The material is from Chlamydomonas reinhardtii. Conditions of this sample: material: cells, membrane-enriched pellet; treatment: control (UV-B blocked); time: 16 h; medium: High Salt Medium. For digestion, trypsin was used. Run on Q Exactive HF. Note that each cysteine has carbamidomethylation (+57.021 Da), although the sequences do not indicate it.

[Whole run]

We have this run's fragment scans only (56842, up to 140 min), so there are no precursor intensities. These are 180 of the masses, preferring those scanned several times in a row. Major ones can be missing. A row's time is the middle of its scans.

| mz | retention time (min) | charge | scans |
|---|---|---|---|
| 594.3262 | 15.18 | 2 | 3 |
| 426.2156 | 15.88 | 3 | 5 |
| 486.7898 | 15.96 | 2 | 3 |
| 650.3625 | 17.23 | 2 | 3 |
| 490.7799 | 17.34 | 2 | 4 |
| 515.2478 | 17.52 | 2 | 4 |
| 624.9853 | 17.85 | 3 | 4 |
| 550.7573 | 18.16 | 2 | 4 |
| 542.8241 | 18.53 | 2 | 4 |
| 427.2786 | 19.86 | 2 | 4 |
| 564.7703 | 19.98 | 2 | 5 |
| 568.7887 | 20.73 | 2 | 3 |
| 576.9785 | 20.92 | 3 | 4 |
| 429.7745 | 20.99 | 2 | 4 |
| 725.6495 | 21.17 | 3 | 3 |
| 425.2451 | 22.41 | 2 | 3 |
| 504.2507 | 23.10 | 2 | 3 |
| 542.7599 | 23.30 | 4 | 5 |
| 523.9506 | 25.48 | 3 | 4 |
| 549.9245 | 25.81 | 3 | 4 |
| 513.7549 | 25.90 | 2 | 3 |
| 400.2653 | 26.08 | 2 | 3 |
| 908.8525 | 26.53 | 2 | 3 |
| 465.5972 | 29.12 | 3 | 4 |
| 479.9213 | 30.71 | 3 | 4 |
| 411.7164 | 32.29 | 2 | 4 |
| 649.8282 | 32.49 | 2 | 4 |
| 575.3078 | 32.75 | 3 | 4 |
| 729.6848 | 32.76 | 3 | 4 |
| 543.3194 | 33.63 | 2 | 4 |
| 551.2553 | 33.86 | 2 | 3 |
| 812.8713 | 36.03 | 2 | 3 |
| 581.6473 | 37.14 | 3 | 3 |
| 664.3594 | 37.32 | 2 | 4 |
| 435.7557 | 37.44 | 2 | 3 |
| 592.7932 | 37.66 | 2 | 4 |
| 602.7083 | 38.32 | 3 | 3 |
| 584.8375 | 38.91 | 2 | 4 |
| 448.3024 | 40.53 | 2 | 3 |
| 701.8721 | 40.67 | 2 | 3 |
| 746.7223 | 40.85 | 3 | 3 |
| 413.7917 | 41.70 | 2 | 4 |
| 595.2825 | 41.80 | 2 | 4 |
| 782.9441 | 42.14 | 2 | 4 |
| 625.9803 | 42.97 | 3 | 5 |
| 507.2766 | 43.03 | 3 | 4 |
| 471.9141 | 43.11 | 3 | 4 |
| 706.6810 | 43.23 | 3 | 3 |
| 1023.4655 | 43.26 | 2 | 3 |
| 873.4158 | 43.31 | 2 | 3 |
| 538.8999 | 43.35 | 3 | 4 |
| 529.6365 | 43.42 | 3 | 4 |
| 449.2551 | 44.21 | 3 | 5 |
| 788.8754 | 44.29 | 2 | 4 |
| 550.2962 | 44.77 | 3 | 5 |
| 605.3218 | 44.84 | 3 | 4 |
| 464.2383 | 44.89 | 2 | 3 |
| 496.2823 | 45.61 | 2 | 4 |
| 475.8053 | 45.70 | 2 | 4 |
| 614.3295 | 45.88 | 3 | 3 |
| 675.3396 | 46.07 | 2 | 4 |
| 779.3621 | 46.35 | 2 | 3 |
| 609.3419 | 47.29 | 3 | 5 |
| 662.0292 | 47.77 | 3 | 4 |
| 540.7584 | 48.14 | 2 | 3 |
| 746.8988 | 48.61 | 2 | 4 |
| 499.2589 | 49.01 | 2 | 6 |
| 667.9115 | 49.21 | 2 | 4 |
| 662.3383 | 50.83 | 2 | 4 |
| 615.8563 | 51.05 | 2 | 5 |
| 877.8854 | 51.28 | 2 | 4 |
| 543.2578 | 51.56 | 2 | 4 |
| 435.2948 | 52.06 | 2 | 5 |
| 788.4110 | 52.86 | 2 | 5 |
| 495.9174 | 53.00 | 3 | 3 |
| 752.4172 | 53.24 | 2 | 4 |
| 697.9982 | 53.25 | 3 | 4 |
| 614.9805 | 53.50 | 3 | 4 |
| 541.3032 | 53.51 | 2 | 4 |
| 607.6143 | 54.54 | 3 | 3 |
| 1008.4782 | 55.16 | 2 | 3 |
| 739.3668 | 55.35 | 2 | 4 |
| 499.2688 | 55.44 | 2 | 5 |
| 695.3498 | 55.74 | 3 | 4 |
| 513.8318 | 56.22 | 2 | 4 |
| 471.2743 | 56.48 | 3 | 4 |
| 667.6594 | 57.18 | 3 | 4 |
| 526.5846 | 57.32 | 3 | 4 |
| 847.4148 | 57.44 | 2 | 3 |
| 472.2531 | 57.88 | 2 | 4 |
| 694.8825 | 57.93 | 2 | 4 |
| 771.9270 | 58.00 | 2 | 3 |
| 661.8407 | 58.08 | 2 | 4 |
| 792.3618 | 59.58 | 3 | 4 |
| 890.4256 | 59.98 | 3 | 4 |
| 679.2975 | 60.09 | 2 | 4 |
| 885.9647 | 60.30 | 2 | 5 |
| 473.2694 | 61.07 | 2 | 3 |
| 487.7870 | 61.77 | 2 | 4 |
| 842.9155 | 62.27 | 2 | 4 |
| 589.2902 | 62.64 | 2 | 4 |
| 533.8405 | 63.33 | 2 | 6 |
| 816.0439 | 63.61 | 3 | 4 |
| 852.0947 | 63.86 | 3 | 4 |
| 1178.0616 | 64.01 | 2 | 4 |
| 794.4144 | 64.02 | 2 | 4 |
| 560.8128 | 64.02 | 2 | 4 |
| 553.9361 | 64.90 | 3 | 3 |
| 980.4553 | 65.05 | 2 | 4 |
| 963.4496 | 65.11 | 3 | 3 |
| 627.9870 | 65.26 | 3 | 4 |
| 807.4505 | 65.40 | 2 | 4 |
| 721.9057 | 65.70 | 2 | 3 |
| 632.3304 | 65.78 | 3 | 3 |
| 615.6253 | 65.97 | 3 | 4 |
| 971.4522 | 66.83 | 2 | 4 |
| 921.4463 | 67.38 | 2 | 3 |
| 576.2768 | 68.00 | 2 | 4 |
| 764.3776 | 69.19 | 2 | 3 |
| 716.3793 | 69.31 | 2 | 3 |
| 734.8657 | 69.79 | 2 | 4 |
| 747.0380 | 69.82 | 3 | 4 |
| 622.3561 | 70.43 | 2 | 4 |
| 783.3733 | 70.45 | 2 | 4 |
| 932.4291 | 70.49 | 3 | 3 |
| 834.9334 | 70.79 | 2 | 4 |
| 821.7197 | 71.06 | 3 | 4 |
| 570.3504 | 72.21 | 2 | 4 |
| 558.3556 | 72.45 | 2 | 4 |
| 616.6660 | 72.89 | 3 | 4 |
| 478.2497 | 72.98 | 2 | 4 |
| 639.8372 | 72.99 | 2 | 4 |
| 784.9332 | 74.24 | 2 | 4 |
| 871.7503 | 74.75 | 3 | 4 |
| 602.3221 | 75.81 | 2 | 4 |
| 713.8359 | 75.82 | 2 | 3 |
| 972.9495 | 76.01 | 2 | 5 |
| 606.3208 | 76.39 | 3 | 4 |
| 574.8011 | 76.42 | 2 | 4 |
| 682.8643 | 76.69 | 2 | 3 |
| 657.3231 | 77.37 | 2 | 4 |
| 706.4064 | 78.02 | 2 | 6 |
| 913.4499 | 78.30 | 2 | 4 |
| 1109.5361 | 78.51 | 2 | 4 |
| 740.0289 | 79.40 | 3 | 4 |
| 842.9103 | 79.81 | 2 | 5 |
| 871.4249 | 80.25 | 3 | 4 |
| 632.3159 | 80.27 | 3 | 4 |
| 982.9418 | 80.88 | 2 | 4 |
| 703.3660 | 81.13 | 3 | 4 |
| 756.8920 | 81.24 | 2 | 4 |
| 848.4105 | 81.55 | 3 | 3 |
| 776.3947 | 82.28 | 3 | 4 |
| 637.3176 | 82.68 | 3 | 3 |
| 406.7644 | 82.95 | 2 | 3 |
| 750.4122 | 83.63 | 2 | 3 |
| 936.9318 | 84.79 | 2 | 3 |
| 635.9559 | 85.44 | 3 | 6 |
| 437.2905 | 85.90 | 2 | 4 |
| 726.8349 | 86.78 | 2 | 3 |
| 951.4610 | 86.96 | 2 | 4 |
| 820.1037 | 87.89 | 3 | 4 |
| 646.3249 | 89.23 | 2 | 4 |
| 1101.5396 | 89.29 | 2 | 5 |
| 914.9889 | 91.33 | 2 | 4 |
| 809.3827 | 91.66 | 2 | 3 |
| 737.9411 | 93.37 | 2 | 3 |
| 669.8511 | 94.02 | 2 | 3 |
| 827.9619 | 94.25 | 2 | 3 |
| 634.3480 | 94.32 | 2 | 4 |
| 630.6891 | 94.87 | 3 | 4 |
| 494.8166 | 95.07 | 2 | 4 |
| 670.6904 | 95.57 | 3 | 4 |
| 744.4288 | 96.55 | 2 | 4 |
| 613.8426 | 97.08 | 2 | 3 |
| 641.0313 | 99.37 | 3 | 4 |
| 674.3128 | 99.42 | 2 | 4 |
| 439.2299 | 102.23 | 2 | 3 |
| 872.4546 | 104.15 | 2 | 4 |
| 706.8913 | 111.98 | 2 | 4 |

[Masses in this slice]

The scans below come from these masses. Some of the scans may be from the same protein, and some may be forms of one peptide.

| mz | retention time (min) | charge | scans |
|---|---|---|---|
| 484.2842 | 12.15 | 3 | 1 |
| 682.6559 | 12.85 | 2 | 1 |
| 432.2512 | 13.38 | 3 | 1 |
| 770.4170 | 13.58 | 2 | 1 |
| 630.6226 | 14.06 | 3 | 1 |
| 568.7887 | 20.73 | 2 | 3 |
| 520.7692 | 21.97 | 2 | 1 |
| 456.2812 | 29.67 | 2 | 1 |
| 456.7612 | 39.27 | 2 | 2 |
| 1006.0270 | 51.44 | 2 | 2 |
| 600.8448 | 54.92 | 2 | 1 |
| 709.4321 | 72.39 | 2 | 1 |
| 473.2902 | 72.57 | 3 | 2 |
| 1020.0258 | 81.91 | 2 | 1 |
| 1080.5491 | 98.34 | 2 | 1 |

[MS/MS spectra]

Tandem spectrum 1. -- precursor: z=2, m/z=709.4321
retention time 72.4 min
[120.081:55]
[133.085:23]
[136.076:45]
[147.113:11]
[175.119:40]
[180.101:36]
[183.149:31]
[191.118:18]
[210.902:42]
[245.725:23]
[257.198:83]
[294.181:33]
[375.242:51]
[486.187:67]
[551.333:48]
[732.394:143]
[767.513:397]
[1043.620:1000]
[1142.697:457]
Shortlist:
* FKVFEPILVIGR, probability 0.90
From: Small ribosomal subunit protein uS9c (CHLRE_13g573351v5, A8HSU7)
Fragment assignments: y1 at 175.119, y7 at 767.513, y9 at 1043.620, y10 at 1142.697, b3 at 375.242, Imm-F at 120.081

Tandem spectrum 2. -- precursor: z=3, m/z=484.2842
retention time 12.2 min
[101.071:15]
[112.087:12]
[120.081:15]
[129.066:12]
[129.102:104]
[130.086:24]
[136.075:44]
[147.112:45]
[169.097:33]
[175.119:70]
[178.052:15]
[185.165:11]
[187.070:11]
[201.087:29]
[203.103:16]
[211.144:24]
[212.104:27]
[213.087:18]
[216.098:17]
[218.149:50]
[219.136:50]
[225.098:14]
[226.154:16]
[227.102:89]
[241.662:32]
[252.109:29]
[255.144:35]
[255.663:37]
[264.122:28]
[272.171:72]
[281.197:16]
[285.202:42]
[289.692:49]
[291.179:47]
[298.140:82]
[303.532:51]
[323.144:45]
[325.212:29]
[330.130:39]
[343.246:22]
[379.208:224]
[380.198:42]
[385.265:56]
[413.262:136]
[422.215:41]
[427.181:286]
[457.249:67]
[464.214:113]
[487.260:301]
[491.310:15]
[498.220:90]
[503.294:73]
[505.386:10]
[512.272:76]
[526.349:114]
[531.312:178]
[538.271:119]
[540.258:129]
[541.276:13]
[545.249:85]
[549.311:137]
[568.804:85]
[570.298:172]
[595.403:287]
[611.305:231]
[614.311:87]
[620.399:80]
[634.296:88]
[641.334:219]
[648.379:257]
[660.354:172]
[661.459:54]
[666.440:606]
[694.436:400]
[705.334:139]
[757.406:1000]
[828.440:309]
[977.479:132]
Shortlist:
* RKQPLAPEAEIAK, probability 0.99
From: Lupus La protein (CHLRE_17g724200v5, A0A2K3CQH8)
Fragment assignments: y1 at 147.112, y2 at 218.149, y5 at 531.312, y6 at 660.354, y7 at 757.406, y7²⁺ at 379.208, y8 at 828.440, b2 at 285.202, b3 at 413.262, b4²⁺ at 255.663, b6 at 694.436, y1-H2O at 129.102, y1-NH3 at 130.086, a3 at 385.265, a6 at 666.440, internal APE at 298.140, internal EAE at 330.130, internal PEAE at 427.181, internal PEAEIA at 611.305, Imm-Q at 101.071, Imm-R-NH3 at 112.087
Likely also present: LINHAVVAM[Oxidation]SQPR (3+), giving y1 at 175.119, y2 at 272.171, y4 at 487.260, b5 at 549.311, y5 at 634.296, b6 at 648.379, y6 at 705.334

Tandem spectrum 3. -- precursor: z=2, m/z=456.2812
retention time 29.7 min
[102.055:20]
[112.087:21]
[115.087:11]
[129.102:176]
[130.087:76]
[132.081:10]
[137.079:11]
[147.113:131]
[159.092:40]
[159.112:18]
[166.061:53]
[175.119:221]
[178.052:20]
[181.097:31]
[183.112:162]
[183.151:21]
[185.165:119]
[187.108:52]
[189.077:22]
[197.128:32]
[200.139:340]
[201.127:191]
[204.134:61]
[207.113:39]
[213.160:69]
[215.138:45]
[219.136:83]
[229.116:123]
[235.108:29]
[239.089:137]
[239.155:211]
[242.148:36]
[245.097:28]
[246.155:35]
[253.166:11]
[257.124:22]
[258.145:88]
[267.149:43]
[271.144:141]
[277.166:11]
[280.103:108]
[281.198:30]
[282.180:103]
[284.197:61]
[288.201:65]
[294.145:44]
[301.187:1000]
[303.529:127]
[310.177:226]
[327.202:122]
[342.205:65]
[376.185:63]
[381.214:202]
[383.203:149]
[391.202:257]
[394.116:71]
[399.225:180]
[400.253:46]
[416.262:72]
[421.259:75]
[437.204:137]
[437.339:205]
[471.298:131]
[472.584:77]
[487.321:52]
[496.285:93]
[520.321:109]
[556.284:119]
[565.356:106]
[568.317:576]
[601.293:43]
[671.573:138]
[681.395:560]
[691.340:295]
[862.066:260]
Shortlist:
* LDLVAVPGK, probability 0.99
From: Uncharacterized protein (CHLRE_09g402256v5, A0A2K3DF50)
Fragment assignments: y1 at 147.113, y2 at 204.134, y3 at 301.187, y4 at 400.253, y5 at 471.298, b2 at 229.116, b3 at 342.205, y1-H2O at 129.102, y1-NH3 at 130.087, y2-NH3 at 187.108, y6-NH3²⁺ at 277.166

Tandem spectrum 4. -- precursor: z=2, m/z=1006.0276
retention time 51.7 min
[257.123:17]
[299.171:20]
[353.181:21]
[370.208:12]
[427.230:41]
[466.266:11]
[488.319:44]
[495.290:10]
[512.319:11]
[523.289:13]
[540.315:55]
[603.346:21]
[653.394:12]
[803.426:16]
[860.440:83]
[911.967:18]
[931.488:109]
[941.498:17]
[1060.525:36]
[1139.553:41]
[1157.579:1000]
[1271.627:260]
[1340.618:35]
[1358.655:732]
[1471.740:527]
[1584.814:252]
Shortlist:
* AVQQLLSNPEAGAEDTVLR, probability 0.99
From: Uncharacterized protein (CHLRE_12g520600v5, A8J5Y7)
Fragment assignments: y4 at 488.319, y5 at 603.346, y7 at 803.426, y8 at 860.440, y9 at 931.488, y10 at 1060.525, y11 at 1157.579, y12 at 1271.627, y13 at 1358.655, y14 at 1471.740, y15 at 1584.814, b3 at 299.171, b4 at 427.230, b5 at 540.315, b6 at 653.394, y17-H2O²⁺ at 911.967, b5-NH3 at 523.289, a5 at 512.319, internal QQ at 257.123, internal QQL at 370.208

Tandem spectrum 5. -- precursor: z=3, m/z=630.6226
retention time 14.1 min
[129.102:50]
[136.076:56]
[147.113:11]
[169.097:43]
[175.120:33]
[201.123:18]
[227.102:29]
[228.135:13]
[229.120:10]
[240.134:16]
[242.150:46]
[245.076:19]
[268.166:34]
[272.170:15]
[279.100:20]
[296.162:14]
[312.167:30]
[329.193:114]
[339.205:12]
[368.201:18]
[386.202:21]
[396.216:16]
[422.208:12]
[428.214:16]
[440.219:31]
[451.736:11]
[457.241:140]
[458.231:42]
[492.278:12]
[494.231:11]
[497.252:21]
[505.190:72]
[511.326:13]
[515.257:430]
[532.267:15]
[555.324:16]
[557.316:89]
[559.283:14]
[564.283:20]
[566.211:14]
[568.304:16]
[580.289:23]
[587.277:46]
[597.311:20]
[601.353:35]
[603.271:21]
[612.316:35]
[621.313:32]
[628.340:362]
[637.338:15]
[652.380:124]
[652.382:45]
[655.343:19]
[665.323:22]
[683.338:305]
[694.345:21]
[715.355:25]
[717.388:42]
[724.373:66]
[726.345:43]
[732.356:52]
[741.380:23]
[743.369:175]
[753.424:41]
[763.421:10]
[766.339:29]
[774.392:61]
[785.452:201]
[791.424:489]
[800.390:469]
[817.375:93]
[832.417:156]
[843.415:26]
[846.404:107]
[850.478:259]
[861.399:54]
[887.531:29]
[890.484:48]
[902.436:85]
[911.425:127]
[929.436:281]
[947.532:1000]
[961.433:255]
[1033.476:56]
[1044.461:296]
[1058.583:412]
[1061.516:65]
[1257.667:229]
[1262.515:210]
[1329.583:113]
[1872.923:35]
Shortlist:
* KQEAPEYDEGDLGEGPR, probability 0.99
From: Lupus La protein (CHLRE_17g724200v5, A0A2K3CQH8)
Fragment assignments: y1 at 175.120, y2 at 272.170, y3 at 329.193, y4 at 458.231, y5 at 515.257, y6 at 628.340, y7 at 743.369, y8 at 800.390, y9 at 929.436, y10 at 1044.461, b3 at 386.202, b4 at 457.241, b4²⁺ at 229.120, b6 at 683.338, b7 at 846.404, b8 at 961.433, b11 at 1262.515, y3-NH3 at 312.167, y5-H2O at 497.252, y7-NH3 at 726.345, y9-H2O at 911.425, b2-NH3 at 240.134, b4-NH3 at 440.219, b6-H2O at 665.323, a6 at 655.343, internal AP at 169.097, internal PE at 227.102, internal DE at 245.076, internal YD at 279.100, internal PEYD at 505.190, Imm-Y at 136.076
Likely also present: VGAATEAELEDR (2+), giving b3 at 228.135, y6 at 732.356, y7 at 861.399, y9 at 1033.476

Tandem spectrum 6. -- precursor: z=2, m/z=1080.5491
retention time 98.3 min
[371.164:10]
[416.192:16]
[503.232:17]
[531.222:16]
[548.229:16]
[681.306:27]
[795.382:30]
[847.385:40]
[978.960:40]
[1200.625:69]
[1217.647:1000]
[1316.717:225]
Shortlist:
* IAEDPNGFVPLNVICAFQR, probability 0.60
* something unlisted, probability 0.40
From: Lupus La protein (CHLRE_17g724200v5, A0A2K3CQH8), if the peptide is right
Fragment assignments: y5 at 681.306, y10 at 1217.647, y11 at 1316.717, y10-NH3 at 1200.625, internal PNGF at 416.192

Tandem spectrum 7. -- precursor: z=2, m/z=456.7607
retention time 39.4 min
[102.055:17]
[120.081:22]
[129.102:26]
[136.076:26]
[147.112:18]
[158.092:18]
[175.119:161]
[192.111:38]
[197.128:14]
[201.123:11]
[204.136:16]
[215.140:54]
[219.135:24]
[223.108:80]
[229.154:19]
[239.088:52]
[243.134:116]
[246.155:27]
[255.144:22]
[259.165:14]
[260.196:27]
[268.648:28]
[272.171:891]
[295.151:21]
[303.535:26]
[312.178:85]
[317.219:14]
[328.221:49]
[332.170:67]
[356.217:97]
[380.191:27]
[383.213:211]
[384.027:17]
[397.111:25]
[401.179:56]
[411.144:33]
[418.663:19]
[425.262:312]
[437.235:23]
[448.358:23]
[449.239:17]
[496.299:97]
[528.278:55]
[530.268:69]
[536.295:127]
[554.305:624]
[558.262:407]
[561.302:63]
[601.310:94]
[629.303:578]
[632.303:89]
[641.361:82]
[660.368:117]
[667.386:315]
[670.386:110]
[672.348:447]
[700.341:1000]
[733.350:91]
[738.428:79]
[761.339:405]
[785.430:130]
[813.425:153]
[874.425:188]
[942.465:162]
Shortlist:
* [Formyl]-TLLVADPR, probability 0.85
* something unlisted, probability 0.15
From: Small ribosomal subunit protein uS9c (CHLRE_13g573351v5, A8HSU7)
Fragment assignments: y1 at 175.119, y2 at 272.171, y6 at 670.386, b2 at 243.134, b3 at 356.217, y1-NH3 at 158.092, y2-NH3 at 255.144, a1 at 102.055, a2 at 215.140, a3 at 328.221

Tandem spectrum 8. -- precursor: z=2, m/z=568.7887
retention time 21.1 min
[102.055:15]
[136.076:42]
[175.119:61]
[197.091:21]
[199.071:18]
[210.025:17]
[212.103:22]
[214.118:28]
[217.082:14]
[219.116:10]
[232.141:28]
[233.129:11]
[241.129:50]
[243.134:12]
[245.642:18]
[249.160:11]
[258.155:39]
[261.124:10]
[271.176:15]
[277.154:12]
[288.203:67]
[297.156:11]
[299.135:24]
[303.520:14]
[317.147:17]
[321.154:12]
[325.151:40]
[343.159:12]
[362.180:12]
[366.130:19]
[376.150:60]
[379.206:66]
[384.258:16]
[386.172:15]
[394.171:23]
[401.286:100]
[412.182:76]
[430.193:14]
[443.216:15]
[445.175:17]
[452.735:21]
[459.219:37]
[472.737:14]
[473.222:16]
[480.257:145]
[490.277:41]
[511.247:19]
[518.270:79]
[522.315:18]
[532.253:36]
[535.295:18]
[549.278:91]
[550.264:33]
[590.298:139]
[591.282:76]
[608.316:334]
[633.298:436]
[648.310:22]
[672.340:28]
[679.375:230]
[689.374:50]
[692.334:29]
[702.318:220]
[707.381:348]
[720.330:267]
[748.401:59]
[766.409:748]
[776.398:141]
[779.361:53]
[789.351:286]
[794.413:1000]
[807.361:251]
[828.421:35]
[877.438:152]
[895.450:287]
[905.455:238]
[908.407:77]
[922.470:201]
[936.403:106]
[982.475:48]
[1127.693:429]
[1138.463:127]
Shortlist:
* [Acetyl]-ATQSVQTFGR, probability 0.99
From: Small ribosomal subunit protein uS9c (CHLRE_13g573351v5, A8HSU7)
Fragment assignments: y1 at 175.119, y2 at 232.141, y3 at 379.206, y4 at 480.257, y5 at 608.316, y6 at 707.381, y7 at 794.413, y8 at 922.470, b3 at 343.159, b4 at 430.193, y3-NH3 at 362.180, y5-H2O at 590.298, y5-NH3 at 591.282, y6-H2O at 689.374, y7-H2O at 776.398, y8-NH3 at 905.455, y8-H2O²⁺ at 452.735, b2-H2O at 197.091, b3-H2O at 325.151, b4-H2O at 412.182, b5-H2O at 511.247, internal TQS-H2O at 299.135, internal TQS at 317.147

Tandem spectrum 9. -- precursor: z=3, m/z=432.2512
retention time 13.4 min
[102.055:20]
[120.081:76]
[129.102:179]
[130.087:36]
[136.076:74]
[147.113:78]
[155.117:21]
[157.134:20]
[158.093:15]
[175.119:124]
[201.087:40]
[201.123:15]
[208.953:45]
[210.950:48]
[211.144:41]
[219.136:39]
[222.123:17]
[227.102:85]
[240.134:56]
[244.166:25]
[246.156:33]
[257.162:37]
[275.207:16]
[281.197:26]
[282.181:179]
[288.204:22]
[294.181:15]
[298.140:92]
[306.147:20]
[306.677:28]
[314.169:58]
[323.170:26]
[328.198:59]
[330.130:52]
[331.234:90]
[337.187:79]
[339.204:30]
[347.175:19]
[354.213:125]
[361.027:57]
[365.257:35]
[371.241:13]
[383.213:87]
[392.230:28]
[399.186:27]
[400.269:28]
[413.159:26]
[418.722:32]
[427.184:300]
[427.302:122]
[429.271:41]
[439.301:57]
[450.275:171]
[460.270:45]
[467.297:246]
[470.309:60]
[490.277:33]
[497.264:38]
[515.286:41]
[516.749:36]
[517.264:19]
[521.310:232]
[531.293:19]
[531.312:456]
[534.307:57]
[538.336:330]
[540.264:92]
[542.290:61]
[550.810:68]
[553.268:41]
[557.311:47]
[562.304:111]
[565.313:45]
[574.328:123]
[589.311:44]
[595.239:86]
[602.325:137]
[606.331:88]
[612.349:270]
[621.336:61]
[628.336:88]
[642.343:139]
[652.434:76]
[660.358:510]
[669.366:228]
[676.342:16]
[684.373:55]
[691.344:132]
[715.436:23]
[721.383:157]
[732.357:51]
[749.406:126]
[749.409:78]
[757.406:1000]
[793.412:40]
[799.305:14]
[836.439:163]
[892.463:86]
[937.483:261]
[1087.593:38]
Against scan 2, this peptide measures about 156.10 Da lighter. Recurring here: scan 2's y1, y5, y6 and y7. Shifted by that mass: scan 2's b3 to 257.162 (b2 here), b6 to 538.336 (b5 here).
Shortlist:
* KQPLAPEAEIAK, probability 0.99
From: Lupus La protein (CHLRE_17g724200v5, A0A2K3CQH8)
Fragment assignments: y1 at 147.113, y3 at 331.234, y4 at 460.270, y5 at 531.312, y6 at 660.358, y7 at 757.406, b2 at 257.162, b3 at 354.213, b4 at 467.297, b5 at 538.336, y1-H2O at 129.102, y1-NH3 at 130.087, y2-NH3 at 201.123, y6-H2O at 642.343, b2-NH3 at 240.134, b2-H2O²⁺ at 120.081, b3-NH3 at 337.187, b4-NH3 at 450.275, b5-NH3 at 521.310, a4 at 439.301, internal EA at 201.087, internal PL at 211.144, internal PE at 227.102, internal PLA at 282.181, internal APE at 298.140, internal AEI at 314.169, internal EAE at 330.130, internal QPL at 339.204, internal PEAE at 427.184, internal PEAEI at 540.264, Imm-E at 102.055

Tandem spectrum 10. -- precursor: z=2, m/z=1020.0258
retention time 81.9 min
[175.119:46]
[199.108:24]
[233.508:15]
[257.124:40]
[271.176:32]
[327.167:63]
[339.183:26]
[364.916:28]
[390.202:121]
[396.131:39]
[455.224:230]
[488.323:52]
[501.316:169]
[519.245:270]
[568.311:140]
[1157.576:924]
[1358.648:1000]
Shortlist:
* [Formyl]-AVQQLLSNPEAGAEDTVLR, probability 0.40
* something unlisted, probability 0.60
From: Uncharacterized protein (CHLRE_12g520600v5, A8J5Y7), if the peptide is right
Fragment assignments: y1 at 175.119, y4 at 488.323, y11 at 1157.576, y13 at 1358.648, b2 at 199.108, b3 at 327.167, b4 at 455.224, b5 at 568.311, y2-NH3 at 271.176, internal QQ at 257.124

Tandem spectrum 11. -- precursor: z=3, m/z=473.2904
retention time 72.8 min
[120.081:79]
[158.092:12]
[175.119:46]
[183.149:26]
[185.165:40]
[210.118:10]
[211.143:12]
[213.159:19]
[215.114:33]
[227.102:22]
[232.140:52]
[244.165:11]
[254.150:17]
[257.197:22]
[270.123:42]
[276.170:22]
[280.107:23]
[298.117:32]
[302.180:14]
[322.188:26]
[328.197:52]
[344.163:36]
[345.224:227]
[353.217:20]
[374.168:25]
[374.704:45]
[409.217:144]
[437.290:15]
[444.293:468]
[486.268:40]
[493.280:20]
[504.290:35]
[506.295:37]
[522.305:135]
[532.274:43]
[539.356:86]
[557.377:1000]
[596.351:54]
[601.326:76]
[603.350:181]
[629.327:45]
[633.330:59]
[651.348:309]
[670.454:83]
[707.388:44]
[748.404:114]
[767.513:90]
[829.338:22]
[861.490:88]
Shortlist:
* FKVFEPILVIGR, probability 0.99
From: Small ribosomal subunit protein uS9c (CHLRE_13g573351v5, A8HSU7)
Fragment assignments: y1 at 175.119, y2 at 232.140, y3 at 345.224, y4 at 444.293, y5 at 557.377, y6 at 670.454, y7 at 767.513, b2 at 276.170, b4 at 522.305, b5 at 651.348, b6 at 748.404, b6²⁺ at 374.704, b7 at 861.490, y1-NH3 at 158.092, y2-NH3 at 215.114, y3-NH3 at 328.197, internal PI-CO at 183.149, internal LV-CO at 185.165, internal PI at 211.143, internal LV at 213.159, internal EP at 227.102, internal FEP at 374.168, Imm-F at 120.081

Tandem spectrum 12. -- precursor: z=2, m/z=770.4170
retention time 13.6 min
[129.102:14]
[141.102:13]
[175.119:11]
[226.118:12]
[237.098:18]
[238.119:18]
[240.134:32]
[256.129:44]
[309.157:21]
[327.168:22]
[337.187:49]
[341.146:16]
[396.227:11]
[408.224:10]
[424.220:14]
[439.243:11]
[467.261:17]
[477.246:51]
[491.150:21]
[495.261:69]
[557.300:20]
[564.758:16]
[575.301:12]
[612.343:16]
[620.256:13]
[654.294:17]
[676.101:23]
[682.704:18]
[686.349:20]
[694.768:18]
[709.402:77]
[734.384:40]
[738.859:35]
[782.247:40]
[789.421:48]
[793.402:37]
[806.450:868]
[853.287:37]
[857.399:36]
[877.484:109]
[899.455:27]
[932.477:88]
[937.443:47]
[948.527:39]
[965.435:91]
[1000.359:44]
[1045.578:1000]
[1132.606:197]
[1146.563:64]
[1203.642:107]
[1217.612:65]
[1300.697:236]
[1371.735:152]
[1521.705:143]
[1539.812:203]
Shortlist:
* APAPASPAAPPPSGPVR, probability 0.99
From: WH1 domain-containing protein (CHLRE_07g339250v5, A0A2K3DKF3)
Fragment assignments: y1 at 175.119, y6 at 612.343, y7 at 709.402, y8 at 806.450, y9 at 877.484, y9²⁺ at 439.243, y10 at 948.527, y11 at 1045.578, y12 at 1132.606, y13 at 1203.642, y14 at 1300.697, y15 at 1371.735, b3 at 240.134, b4 at 337.187, b5 at 408.224, b6 at 495.261, b9 at 734.384, y8-NH3 at 789.421, b6-H2O at 477.246, a2 at 141.102, a6 at 467.261, internal PAS-H2O at 238.119, internal PAS at 256.129, internal APAS at 327.168, internal PAPAS at 424.220

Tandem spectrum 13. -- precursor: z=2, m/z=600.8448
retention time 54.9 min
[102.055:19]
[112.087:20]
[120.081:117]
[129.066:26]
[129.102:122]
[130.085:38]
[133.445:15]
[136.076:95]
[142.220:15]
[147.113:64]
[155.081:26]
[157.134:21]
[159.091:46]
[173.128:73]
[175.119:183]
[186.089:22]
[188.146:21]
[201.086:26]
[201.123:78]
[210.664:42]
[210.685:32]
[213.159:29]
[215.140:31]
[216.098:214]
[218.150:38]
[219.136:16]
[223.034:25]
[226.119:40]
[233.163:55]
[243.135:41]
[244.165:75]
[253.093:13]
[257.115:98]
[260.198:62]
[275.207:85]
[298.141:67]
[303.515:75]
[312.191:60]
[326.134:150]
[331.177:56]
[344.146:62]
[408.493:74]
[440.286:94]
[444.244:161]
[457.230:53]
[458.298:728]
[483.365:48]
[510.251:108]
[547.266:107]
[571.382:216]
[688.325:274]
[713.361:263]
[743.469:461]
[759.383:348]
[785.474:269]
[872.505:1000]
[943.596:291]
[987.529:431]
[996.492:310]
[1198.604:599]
Shortlist:
* TNLSDVLPTLK, probability 0.99
From: WH1 domain-containing protein (CHLRE_07g339250v5, A0A2K3DKF3)
Fragment assignments: y1 at 147.113, y2 at 260.198, y4 at 458.298, y5 at 571.382, y7 at 785.474, y8 at 872.505, b2 at 216.098, y1-H2O at 129.102, y1-NH3 at 130.085, y4-H2O at 440.286, internal LPT at 312.191

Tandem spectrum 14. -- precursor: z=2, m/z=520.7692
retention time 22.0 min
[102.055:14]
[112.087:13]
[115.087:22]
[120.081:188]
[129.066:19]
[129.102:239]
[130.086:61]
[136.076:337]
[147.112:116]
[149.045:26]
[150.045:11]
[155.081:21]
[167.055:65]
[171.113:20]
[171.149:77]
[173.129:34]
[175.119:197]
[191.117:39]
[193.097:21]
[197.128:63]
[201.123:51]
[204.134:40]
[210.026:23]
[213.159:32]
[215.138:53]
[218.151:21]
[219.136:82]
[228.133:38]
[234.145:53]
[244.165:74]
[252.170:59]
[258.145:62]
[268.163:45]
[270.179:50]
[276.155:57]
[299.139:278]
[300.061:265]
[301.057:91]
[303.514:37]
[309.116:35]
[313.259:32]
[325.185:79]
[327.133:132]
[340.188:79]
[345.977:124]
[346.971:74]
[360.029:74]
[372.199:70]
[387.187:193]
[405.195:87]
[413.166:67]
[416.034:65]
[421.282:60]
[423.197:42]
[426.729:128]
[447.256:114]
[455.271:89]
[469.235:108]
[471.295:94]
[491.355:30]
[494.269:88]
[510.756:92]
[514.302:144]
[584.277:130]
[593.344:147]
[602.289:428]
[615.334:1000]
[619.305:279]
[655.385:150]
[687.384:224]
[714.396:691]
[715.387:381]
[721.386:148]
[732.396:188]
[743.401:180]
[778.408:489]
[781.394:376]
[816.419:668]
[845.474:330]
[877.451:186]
Shortlist:
* YYVPIEEK, probability 0.99
From: AP complex subunit sigma (CHLRE_07g324600v5, A8I7J8)
Fragment assignments: y1 at 147.112, y2 at 276.155, y3 at 405.195, y5 at 615.334, y6 at 714.396, b2 at 327.133, y1-H2O at 129.102, y1-NH3 at 130.086, y2-H2O at 258.145, y3-H2O at 387.187, a2 at 299.139, internal PIE at 340.188, Imm-E at 102.055, Imm-Y at 136.076

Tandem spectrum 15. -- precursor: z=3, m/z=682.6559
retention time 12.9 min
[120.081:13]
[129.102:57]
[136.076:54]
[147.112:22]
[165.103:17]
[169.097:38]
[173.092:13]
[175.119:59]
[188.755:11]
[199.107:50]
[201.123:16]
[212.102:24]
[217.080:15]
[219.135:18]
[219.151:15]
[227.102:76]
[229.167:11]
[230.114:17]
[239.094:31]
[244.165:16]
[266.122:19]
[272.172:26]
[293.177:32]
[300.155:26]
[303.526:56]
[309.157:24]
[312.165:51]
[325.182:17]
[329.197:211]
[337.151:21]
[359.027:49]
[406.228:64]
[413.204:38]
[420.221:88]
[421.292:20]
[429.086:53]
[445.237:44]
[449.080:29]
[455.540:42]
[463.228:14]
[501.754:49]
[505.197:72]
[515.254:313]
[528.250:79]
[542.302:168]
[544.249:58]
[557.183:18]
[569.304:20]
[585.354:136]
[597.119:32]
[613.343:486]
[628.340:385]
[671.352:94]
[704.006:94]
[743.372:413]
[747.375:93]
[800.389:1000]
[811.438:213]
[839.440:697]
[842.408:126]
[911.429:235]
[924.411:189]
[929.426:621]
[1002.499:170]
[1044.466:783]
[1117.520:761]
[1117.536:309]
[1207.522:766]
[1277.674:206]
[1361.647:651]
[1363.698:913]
Compared with scan 5, the neutral mass is about 156.10 Da heavier. The peaks in common include that scan's y2, y3, y5, y6, y7, y8, y9 and y10. Moved by the same mass: scan 5's b3 to 542.302 (b4 here), b4 to 613.343 (b5 here), b6 to 839.440 (b7 here), b7 to 1002.499 (b8 here), b8 to 1117.520 (b9 here).
Shortlist:
* RKQEAPEYDEGDLGEGPR, probability 0.99
From: Lupus La protein (CHLRE_17g724200v5, A0A2K3CQH8)
Fragment assignments: y1 at 175.119, y2 at 272.172, y3 at 329.197, y3²⁺ at 165.103, y5 at 515.254, y6 at 628.340, y7 at 743.372, y8 at 800.389, y9 at 929.426, y10 at 1044.466, y11 at 1207.522, b4 at 542.302, b5 at 613.343, b7 at 839.440, b7²⁺ at 420.221, b8 at 1002.499, b8²⁺ at 501.754, b9 at 1117.520, y3-NH3 at 312.165, y9-H2O at 911.429, a7 at 811.438, internal AP at 169.097, internal PE-CO at 199.107, internal PE at 227.102, internal LGE at 300.155, internal PEYD at 505.197, Imm-Y at 136.076

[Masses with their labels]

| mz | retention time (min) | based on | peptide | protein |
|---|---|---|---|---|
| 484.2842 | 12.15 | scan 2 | RKQPLAPEAEIAK | Lupus La protein (A0A2K3CQH8) |
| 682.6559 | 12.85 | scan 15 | RKQEAPEYDEGDLGEGPR | Lupus La protein (A0A2K3CQH8) |
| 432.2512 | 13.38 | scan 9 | KQPLAPEAEIAK | Lupus La protein (A0A2K3CQH8) |
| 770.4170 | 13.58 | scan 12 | APAPASPAAPPPSGPVR | WH1 domain-containing protein (A0A2K3DKF3) |
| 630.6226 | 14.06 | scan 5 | KQEAPEYDEGDLGEGPR | Lupus La protein (A0A2K3CQH8) |
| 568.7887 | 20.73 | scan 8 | [Acetyl]-ATQSVQTFGR | Small ribosomal subunit protein uS9c (A8HSU7) |
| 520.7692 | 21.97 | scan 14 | YYVPIEEK | AP complex subunit sigma (A8I7J8) |
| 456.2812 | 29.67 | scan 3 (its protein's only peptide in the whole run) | LDLVAVPGK | Uncharacterized protein (A0A2K3DF50) (rests on one peptide) |
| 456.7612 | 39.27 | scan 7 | [Formyl]-TLLVADPR | Small ribosomal subunit protein uS9c (A8HSU7) |
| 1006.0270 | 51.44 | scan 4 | AVQQLLSNPEAGAEDTVLR | Uncharacterized protein (A8J5Y7) |
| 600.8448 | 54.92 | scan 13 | TNLSDVLPTLK | WH1 domain-containing protein (A0A2K3DKF3) |
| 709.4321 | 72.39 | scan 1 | FKVFEPILVIGR | Small ribosomal subunit protein uS9c (A8HSU7) |
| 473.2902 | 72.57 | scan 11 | FKVFEPILVIGR | Small ribosomal subunit protein uS9c (A8HSU7) |
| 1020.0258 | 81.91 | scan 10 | [Formyl]-AVQQLLSNPEAGAEDTVLR (only a guess) | Uncharacterized protein (A8J5Y7), if the peptide is right |
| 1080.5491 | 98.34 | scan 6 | IAEDPNGFVPLNVICAFQR (uncertain) | Lupus La protein (A0A2K3CQH8), if the peptide is right |

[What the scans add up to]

- Scans 1, 7, 8 and 11: 3 peptides of Small ribosomal subunit protein uS9c (CHLRE_13g573351v5, A8HSU7). These scans cover residues 2-11, 45-56 and 114-121 of its 142 residues.
- Scans 2, 5, 9 and 15: 4 peptides of Lupus La protein (CHLRE_17g724200v5, A0A2K3CQH8). These scans cover residues 98-110 and 258-275 of its 468 residues. Scan 6 may belong here too.
- Scans 12 and 13: 2 peptides of WH1 domain-containing protein (CHLRE_07g339250v5, A0A2K3DKF3). These scans cover residues 2-12 and 322-338 of its 399 residues.